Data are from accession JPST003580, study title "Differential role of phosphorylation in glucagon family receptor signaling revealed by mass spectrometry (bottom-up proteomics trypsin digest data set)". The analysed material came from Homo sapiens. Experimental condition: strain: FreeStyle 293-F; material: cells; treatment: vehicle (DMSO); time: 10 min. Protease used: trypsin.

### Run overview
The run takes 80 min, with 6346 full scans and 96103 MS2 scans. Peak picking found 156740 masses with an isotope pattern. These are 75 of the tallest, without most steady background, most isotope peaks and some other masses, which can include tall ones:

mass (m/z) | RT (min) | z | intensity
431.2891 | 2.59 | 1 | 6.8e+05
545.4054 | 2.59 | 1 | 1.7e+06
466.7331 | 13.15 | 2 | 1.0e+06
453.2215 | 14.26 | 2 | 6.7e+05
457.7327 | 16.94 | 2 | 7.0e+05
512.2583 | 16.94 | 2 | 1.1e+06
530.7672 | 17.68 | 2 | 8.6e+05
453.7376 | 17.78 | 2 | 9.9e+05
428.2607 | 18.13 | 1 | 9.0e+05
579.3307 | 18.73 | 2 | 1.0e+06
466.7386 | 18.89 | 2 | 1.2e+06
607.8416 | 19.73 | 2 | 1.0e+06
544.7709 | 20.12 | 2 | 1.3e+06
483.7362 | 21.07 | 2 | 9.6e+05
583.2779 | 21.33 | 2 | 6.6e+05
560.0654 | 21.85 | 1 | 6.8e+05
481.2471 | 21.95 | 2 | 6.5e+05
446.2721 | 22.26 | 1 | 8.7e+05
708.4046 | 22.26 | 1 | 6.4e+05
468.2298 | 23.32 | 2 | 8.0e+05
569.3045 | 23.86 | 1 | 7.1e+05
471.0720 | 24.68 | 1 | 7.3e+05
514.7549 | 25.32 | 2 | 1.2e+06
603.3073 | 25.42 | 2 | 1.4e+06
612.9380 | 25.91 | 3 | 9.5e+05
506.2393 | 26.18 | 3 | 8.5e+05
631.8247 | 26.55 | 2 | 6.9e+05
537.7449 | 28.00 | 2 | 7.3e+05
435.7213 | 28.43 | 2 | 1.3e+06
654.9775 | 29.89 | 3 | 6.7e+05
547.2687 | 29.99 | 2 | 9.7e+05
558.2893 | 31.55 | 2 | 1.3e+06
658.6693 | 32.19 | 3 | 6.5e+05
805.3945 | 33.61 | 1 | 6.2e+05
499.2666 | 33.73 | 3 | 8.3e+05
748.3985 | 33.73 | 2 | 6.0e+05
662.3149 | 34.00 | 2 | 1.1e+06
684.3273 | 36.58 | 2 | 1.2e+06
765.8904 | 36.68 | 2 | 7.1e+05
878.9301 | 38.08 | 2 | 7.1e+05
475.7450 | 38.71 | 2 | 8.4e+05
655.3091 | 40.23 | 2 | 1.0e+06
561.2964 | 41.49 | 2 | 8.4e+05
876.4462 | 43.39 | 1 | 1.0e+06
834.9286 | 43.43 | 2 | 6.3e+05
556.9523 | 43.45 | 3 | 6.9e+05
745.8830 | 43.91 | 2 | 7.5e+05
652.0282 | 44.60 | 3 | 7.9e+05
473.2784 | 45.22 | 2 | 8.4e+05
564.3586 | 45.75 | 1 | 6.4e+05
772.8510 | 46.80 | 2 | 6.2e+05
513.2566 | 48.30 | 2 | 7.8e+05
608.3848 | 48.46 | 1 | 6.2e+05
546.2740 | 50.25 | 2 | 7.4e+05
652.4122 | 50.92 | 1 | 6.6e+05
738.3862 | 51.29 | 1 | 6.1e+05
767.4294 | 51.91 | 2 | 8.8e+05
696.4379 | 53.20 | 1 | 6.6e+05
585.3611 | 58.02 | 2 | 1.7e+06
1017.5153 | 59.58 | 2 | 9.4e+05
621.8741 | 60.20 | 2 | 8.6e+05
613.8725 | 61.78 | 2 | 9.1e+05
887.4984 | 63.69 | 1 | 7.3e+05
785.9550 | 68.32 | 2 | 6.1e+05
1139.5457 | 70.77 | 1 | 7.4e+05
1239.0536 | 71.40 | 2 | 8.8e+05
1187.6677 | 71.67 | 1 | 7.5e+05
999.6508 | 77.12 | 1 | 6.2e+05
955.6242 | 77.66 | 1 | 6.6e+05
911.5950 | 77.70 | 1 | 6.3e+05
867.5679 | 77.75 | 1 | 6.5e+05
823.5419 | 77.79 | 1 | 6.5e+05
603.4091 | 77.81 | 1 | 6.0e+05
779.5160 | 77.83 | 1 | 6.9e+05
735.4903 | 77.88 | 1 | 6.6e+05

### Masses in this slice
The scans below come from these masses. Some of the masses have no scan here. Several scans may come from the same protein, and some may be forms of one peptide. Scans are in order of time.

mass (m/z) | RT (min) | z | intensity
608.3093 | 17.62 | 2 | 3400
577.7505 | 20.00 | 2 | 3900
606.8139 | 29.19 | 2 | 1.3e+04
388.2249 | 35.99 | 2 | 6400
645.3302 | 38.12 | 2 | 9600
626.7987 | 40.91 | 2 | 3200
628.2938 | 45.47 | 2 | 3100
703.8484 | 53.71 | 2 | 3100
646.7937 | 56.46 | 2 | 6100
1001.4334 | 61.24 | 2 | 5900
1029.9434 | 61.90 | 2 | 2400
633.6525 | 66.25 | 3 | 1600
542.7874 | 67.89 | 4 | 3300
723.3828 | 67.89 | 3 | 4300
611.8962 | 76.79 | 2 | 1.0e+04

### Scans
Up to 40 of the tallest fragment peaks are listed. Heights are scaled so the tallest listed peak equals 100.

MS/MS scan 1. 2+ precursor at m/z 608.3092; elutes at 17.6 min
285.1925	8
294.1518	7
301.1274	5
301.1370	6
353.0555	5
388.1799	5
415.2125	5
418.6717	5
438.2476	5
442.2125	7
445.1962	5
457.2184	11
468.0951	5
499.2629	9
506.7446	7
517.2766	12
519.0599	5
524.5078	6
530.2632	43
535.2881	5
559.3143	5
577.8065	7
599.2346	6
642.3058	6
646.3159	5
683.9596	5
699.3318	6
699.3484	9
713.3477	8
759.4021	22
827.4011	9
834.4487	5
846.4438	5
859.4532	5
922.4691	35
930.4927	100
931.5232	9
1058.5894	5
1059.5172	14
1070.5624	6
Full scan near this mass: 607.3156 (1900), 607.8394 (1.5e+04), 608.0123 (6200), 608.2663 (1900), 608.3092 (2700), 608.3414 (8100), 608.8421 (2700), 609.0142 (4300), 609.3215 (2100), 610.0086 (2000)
Best candidate: [+57.0215]-VHYLEQQNK, probability 85%; alternatively other, probability 15%
Protein: Neurofilament medium polypeptide (NEFM, P07197)
Fragment assignments:
517.2766 → y4
646.3159 → y5
759.4021 → y6
922.4691 → y7
1059.5172 → y8
530.2632 → y8 2+
294.1518 → b2
457.2184 → b3
699.3484 → b5
827.4011 → b6
499.2629 → y4-H2O

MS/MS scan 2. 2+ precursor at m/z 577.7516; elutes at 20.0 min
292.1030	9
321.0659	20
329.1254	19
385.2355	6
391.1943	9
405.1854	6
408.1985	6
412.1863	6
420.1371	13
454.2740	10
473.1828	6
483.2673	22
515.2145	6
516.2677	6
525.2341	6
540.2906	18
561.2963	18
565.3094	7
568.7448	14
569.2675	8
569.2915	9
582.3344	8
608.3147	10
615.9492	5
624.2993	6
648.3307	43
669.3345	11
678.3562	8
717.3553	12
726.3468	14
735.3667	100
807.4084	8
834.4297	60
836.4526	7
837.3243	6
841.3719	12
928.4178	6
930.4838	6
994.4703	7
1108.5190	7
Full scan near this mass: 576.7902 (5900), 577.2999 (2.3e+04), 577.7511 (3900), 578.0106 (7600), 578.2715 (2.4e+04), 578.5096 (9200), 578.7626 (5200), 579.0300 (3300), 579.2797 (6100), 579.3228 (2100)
Best candidate: C[+57.0215]C[+57.0215]VSSGISER, probability 99%
Protein: Gem-associated protein 4 (GEMIN4, P57678)
Fragment assignments:
391.1943 → y3
561.2963 → y5
648.3307 → y6
735.3667 → y7
834.4297 → y8
994.4703 → y9
321.0659 → b2
420.1371 → b3
717.3553 → y7-H2O
568.7448 → precursor-H2O 2+

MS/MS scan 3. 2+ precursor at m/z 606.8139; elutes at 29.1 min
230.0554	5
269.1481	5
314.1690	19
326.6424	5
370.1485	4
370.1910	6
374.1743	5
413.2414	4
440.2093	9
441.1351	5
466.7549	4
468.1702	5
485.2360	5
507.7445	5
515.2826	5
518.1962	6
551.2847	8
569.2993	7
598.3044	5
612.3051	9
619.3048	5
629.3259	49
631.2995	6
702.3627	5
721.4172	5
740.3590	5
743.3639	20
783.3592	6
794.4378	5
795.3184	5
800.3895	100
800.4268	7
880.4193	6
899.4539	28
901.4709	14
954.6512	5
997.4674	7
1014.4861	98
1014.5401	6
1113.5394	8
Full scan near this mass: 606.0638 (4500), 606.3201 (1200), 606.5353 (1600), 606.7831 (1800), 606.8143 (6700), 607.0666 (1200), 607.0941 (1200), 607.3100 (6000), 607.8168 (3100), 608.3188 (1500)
Best candidate: VVDVGNPEEVR, probability 99%
Protein: Gem-associated protein 4 (GEMIN4, P57678)
Fragment assignments:
629.3259 → y5
743.3639 → y6
800.3895 → y7
899.4539 → y8
1014.4861 → y9
507.7445 → y9 2+
1113.5394 → y10
314.1690 → b3
413.2414 → b4
612.3051 → y5-NH3
783.3592 → y7-NH3
997.4674 → y9-NH3
598.3044 → precursor-NH3 2+

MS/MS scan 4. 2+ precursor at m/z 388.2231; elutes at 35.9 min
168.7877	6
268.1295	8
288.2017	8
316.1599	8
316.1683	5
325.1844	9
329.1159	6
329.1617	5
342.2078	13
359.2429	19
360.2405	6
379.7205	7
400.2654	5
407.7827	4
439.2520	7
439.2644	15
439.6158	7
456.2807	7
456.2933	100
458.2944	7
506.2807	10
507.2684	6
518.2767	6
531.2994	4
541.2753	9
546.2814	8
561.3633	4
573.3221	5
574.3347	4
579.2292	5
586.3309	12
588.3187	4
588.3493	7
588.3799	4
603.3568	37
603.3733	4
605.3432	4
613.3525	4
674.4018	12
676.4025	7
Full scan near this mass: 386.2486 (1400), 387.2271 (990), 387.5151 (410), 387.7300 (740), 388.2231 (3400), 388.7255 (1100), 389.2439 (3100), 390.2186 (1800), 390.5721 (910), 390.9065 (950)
Best candidate: TAFPALR, probability 90%
Protein: Gem-associated protein 4 (GEMIN4, P57678)
Fragment assignments:
288.2017 → y2
359.2429 → y3
456.2933 → y4
603.3568 → y5
674.4018 → y6
342.2078 → y3-NH3
439.2644 → y4-NH3
586.3309 → y5-NH3
379.7205 → precursor-NH3 2+
316.1683 → int. AFP

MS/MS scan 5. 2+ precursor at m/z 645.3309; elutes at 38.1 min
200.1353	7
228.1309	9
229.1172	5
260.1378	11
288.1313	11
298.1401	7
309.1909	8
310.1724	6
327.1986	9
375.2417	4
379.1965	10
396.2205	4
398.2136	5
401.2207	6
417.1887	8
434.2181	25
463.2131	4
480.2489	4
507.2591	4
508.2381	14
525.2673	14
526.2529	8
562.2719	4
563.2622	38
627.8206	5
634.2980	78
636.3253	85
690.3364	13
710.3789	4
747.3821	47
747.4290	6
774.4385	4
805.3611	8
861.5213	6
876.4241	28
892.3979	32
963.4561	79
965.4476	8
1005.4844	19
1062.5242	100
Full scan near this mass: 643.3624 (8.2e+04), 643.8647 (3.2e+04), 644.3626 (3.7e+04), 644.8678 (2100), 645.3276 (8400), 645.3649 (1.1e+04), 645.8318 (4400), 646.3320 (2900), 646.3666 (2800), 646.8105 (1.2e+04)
Best candidate: QVVSELAEC[+57.0215]VR, probability 99%
Protein: Gem-associated protein 4 (GEMIN4, P57678)
Fragment assignments:
434.2181 → y3
563.2622 → y4
634.2980 → y5
747.3821 → y6
876.4241 → y7
963.4561 → y8
1062.5242 → y9
228.1309 → b2
327.1986 → b3
417.1887 → y3-NH3
309.1909 → b3-H2O
310.1724 → b3-NH3
396.2205 → b4-H2O
525.2673 → b5-H2O
526.2529 → b5-NH3
636.3253 → precursor-H2O 2+

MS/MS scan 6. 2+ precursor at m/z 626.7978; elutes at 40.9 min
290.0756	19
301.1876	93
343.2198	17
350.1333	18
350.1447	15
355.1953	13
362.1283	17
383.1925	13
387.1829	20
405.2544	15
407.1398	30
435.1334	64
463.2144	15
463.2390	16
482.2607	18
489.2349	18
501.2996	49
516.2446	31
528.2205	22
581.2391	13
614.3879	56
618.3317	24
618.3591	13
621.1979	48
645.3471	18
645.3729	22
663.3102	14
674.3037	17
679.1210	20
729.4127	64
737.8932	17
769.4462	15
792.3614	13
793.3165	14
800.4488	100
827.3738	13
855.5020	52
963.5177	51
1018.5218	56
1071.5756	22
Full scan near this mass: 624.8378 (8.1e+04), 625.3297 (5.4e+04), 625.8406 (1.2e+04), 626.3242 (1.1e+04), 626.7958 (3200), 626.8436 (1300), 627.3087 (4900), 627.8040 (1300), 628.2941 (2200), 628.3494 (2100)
Best candidate: EC[+57.0215]YADLSLPGK, probability 99%
Protein: Gem-associated protein 4 (GEMIN4, P57678)
Fragment assignments:
301.1876 → y3
501.2996 → y5
614.3879 → y6
729.4127 → y7
800.4488 → y8
963.5177 → y9
482.2607 → y9 2+
290.0756 → b2
435.1334 → b3-H2O
621.1979 → b5-H2O
350.1333 → int. YAD
355.1953 → int. SLPG
463.2144 → int. YADL

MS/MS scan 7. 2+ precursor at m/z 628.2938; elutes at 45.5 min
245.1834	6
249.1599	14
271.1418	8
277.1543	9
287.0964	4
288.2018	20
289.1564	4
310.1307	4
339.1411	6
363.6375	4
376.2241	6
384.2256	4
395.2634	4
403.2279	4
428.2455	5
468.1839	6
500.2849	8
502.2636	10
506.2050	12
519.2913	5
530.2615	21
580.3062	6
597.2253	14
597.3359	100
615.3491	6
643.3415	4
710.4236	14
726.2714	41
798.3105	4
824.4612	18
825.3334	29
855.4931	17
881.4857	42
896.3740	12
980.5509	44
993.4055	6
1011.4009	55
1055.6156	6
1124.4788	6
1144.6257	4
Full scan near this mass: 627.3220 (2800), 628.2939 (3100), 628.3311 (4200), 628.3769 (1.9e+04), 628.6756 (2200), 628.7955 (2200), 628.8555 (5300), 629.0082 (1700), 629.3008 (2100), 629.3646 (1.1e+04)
Best candidate: SNHEEEVADLL, probability 99%
Protein: Neurofilament medium polypeptide (NEFM, P07197)
Fragment assignments:
245.1834 → y2
339.1411 → b3
468.1839 → b4
597.2253 → b5
726.2714 → b6
363.6375 → b6 2+
825.3334 → b7
896.3740 → b8
1011.4009 → b9
506.2050 → b9 2+
1124.4788 → b10

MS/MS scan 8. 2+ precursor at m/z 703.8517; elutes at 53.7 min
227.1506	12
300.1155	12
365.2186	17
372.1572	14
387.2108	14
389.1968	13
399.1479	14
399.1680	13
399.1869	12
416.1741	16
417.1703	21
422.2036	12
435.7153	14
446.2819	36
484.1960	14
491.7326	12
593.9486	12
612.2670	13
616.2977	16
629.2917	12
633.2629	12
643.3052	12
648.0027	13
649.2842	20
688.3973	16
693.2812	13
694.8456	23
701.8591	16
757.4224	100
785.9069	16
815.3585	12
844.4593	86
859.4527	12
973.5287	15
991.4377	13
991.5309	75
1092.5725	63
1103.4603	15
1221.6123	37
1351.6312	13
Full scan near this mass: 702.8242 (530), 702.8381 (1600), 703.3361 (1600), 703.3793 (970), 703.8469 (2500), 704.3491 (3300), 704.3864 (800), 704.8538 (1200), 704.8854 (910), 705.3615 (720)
Best candidate: NAETFSPDVWIK, probability 99%
Protein: Gem-associated protein 4 (GEMIN4, P57678)
Fragment assignments:
446.2819 → y3
757.4224 → y6
844.4593 → y7
991.5309 → y8
1092.5725 → y9
1221.6123 → y10
416.1741 → b4
973.5287 → y8-H2O
399.1479 → b4-NH3
633.2629 → b6-NH3
694.8456 → precursor-H2O 2+
399.1869 → int. SPDV

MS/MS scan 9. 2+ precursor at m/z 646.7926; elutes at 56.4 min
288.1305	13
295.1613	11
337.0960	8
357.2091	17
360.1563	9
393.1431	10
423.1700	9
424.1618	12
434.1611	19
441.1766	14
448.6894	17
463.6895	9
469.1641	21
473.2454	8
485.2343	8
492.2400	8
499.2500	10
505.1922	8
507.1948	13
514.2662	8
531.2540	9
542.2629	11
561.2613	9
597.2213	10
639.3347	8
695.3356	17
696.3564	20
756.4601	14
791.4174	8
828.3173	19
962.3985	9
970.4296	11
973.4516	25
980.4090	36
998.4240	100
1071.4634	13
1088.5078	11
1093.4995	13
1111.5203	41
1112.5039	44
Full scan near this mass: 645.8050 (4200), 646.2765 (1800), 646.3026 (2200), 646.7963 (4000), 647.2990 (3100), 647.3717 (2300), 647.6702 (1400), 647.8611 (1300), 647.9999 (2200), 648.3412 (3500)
Best candidate: EDSHPFDLGLY, probability 70%; alternatively other, probability 30%
Protein: Replication protein A 14 kDa subunit (RPA3, P35244), if the peptide is right
Fragment assignments:
295.1613 → y2
469.1641 → b4
828.3173 → b7
998.4240 → b9
1111.5203 → b10
980.4090 → b9-H2O
1093.4995 → b10-H2O
441.1766 → a4
970.4296 → a9
360.1563 → int. PFD

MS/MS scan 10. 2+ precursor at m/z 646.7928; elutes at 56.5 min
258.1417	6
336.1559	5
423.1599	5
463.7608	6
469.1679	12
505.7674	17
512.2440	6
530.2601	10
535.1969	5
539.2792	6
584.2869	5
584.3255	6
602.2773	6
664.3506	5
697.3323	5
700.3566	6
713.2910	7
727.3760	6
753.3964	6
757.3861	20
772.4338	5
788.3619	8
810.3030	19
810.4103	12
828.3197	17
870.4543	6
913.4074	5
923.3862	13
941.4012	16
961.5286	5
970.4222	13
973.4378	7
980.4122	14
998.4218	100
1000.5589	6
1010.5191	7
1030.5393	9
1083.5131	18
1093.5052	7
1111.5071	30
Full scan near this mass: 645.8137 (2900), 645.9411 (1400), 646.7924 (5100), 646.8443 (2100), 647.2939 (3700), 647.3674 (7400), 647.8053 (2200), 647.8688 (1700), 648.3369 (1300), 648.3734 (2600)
Best candidate: EDSHPFDLGLY, probability 99%
Protein: Replication protein A 14 kDa subunit (RPA3, P35244)
Fragment assignments:
469.1679 → b4
713.2910 → b6
828.3197 → b7
941.4012 → b8
998.4218 → b9
1111.5071 → b10
810.3030 → b7-H2O
923.3862 → b8-H2O
980.4122 → b9-H2O
1093.5052 → b10-H2O
913.4074 → a8
970.4222 → a9
1083.5131 → a10
530.2601 → int. PFDLG

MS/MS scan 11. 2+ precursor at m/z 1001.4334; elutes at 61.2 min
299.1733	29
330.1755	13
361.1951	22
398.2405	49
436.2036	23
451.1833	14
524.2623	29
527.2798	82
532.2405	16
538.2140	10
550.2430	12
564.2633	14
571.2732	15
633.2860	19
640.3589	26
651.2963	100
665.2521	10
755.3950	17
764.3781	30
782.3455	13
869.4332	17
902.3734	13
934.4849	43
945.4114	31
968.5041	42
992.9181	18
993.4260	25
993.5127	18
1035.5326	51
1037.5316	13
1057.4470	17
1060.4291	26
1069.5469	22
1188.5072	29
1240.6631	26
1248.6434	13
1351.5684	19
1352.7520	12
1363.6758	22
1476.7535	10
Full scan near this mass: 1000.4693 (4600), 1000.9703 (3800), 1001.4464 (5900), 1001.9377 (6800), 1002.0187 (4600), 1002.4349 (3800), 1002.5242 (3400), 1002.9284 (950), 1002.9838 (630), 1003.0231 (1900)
Best candidate: LSFSDTYQDYEEYWR, probability 99%
Protein: Probable ATP-dependent RNA helicase DDX20 (DDX20, Q9UHI6)
Fragment assignments:
361.1951 → y2
524.2623 → y3
782.3455 → y5
945.4114 → y6
1060.4291 → y7
1188.5072 → y8
1351.5684 → y9
550.2430 → b5
651.2963 → b6
1057.4470 → b9
330.1755 → b3-H2O
532.2405 → b5-H2O
633.2860 → b6-H2O
992.9181 → precursor-NH3 2+
451.1833 → int. FSDT
993.4260 → precursor-NH3 2+ M+1

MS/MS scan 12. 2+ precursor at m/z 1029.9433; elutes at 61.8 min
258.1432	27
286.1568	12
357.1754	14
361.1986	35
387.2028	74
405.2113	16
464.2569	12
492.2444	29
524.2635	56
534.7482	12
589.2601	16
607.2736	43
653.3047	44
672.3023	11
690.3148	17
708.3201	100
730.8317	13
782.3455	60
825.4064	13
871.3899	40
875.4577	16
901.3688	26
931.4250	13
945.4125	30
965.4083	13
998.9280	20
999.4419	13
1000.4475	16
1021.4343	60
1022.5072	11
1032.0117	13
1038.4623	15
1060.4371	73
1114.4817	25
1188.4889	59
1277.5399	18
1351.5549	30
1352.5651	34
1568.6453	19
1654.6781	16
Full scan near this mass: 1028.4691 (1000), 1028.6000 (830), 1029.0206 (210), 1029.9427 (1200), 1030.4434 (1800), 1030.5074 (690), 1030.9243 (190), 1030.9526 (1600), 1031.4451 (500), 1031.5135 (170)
Against scan 11, this peptide measures about 57.02 Da heavier. The peaks in common include that scan's y2, y3, y5, y6, y7, y8 and y9. Shifted by that mass: that scan's b5 to 607.2736, b6 to 708.3201, b9 to 1114.4817.
Best candidate: [+57.0215]-LSFSDTYQDYEEYWR, probability 75%; alternatively other, probability 25%
Protein: Probable ATP-dependent RNA helicase DDX20 (DDX20, Q9UHI6), if the peptide is right
Fragment assignments:
361.1986 → y2
524.2635 → y3
653.3047 → y4
782.3455 → y5
945.4125 → y6
1060.4371 → y7
1188.4889 → y8
1351.5549 → y9
1654.6781 → y12
901.3688 → y13 2+
258.1432 → b2
405.2113 → b3
492.2444 → b4
607.2736 → b5
708.3201 → b6
871.3899 → b7
999.4419 → b8
1114.4817 → b9
1277.5399 → b10
387.2028 → b3-H2O
589.2601 → b5-H2O
690.3148 → b6-H2O
1021.4343 → precursor-NH3 2+
1000.4475 → b8 M+1
1352.5651 → y9 M+1

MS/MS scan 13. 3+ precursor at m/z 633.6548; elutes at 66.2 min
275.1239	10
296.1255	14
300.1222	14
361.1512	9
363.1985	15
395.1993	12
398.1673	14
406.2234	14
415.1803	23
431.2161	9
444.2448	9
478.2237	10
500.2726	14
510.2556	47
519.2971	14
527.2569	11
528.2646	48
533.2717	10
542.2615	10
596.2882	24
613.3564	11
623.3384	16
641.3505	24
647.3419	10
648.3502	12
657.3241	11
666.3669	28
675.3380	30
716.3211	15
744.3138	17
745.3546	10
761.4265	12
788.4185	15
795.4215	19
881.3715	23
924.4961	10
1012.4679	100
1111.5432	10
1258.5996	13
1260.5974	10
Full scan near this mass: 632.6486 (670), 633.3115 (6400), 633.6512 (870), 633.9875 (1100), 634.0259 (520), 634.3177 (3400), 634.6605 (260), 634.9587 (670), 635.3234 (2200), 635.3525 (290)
Best candidate: LPSETIFVGC[+57.0215]EFLHHL, probability 98%
Protein: Gem-associated protein 4 (GEMIN4, P57678)
Fragment assignments:
406.2234 → y3
519.2971 → y4
666.3669 → y5
795.4215 → y6
478.2237 → y7 2+
1012.4679 → y8
1111.5432 → y9
1258.5996 → y10
528.2646 → b5
641.3505 → b6
788.4185 → b7
510.2556 → b5-H2O
623.3384 → b6-H2O
500.2726 → a5
613.3564 → a6
275.1239 → int. HH
415.1803 → int. PSET
431.2161 → int. SETI
527.2569 → int. EFLH
675.3380 → int. PSETIF

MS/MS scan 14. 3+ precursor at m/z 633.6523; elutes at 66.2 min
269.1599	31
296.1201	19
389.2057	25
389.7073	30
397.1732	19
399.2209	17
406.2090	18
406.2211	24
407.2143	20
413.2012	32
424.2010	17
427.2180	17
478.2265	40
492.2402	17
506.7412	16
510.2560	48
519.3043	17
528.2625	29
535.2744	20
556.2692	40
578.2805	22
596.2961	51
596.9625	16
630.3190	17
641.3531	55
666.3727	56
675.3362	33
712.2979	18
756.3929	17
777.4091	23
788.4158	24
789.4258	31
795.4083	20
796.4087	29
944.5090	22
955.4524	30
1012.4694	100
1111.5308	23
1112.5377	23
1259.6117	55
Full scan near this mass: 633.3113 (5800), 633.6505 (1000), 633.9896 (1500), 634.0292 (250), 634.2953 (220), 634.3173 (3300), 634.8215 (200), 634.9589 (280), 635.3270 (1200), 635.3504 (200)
The same precursor as scan 13 and at about the same time. Recurring here: scan 13's b7, y3, y4, y5, y6, y7 2+, y8 and y9.
Best candidate: LPSETIFVGC[+57.0215]EFLHHL, probability 98%
Protein: Gem-associated protein 4 (GEMIN4, P57678)
Fragment assignments:
269.1599 → y2
406.2211 → y3
519.3043 → y4
666.3727 → y5
795.4083 → y6
955.4524 → y7
478.2265 → y7 2+
1012.4694 → y8
506.7412 → y8 2+
1111.5308 → y9
556.2692 → y9 2+
427.2180 → b4
528.2625 → b5
641.3531 → b6
788.4158 → b7
944.5090 → b9
777.4091 → y6-H2O
389.2057 → y6-H2O 2+
510.2560 → b5-H2O
399.2209 → a4
535.2744 → int. FLHH
675.3362 → int. PSETIF
1112.5377 → y9 M+1

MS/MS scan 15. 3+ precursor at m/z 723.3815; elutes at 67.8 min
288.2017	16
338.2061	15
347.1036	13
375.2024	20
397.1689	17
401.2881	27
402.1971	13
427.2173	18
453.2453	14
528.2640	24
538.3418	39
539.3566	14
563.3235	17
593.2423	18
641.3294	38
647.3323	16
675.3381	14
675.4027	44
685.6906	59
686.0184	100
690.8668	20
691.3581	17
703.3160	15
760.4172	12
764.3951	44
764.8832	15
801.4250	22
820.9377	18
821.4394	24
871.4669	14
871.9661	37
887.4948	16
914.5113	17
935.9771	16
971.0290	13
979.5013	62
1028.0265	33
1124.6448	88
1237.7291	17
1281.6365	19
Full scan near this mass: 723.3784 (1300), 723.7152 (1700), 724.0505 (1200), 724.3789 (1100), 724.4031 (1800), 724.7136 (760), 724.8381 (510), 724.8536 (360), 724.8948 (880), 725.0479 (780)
Relative to scan 13, the neutral mass is about 269.18 Da heavier. The peaks in common include scan 13's b5. Shifted by that mass: scan 13's y3 to 675.4027 (y5 here), y8 to 1281.6365 (y10 here).
Best candidate: LPSETIFVGC[+57.0215]EFLHHLLR, probability 99%
Protein: Gem-associated protein 4 (GEMIN4, P57678)
Fragment assignments:
288.2017 → y2
401.2881 → y3
538.3418 → y4
675.4027 → y5
338.2061 → y5 2+
1281.6365 → y10
641.3294 → y10 2+
690.8668 → y11 2+
764.3951 → y12 2+
820.9377 → y13 2+
871.4669 → y14 2+
935.9771 → y15 2+
979.5013 → y16 2+
1028.0265 → y17 2+
685.6906 → y17 3+
427.2173 → b4
528.2640 → b5
887.4948 → b8
821.4394 → y13 2+ M+1
Probably mixed in: AC[+57.0215]DSVTSNVLPLLLEQFHK [z=3] - b3 347.1036, y6 801.4250, y7 914.5113, y9 1124.6448, y10 1237.7291

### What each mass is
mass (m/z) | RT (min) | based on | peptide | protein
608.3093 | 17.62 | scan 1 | [+57.0215]-VHYLEQQNK | NEFM
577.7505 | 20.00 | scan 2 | C[+57.0215]C[+57.0215]VSSGISER | GEMIN4
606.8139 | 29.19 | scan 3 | VVDVGNPEEVR | GEMIN4
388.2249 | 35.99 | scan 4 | TAFPALR | GEMIN4
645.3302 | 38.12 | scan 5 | QVVSELAEC[+57.0215]VR | GEMIN4
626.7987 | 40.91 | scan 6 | EC[+57.0215]YADLSLPGK | GEMIN4
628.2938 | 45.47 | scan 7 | SNHEEEVADLL | NEFM
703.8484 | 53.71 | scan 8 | NAETFSPDVWIK | GEMIN4
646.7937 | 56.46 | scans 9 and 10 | EDSHPFDLGLY | RPA3
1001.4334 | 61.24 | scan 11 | LSFSDTYQDYEEYWR | DDX20
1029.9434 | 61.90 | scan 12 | [+57.0215]-LSFSDTYQDYEEYWR (uncertain) | DDX20, if the peptide is right
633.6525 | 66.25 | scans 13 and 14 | LPSETIFVGC[+57.0215]EFLHHL | GEMIN4
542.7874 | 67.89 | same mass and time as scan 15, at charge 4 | LPSETIFVGC[+57.0215]EFLHHLLR | GEMIN4
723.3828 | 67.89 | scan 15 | LPSETIFVGC[+57.0215]EFLHHLLR | GEMIN4
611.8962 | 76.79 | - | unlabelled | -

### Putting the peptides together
- Scans 1 and 7: 2 peptides of Neurofilament medium polypeptide (NEFM, P07197). These scans cover residues 119-127 and 236-246 of its 916 residues.
- Scans 2, 3, 4, 5, 6, 8, 13, 14 and 15: 8 peptides of Gem-associated protein 4 (GEMIN4, P57678). These scans cover residues 308-325, 374-384, 485-495, 583-589, 743-754, 822-831 and 837-847 of its 1058 residues.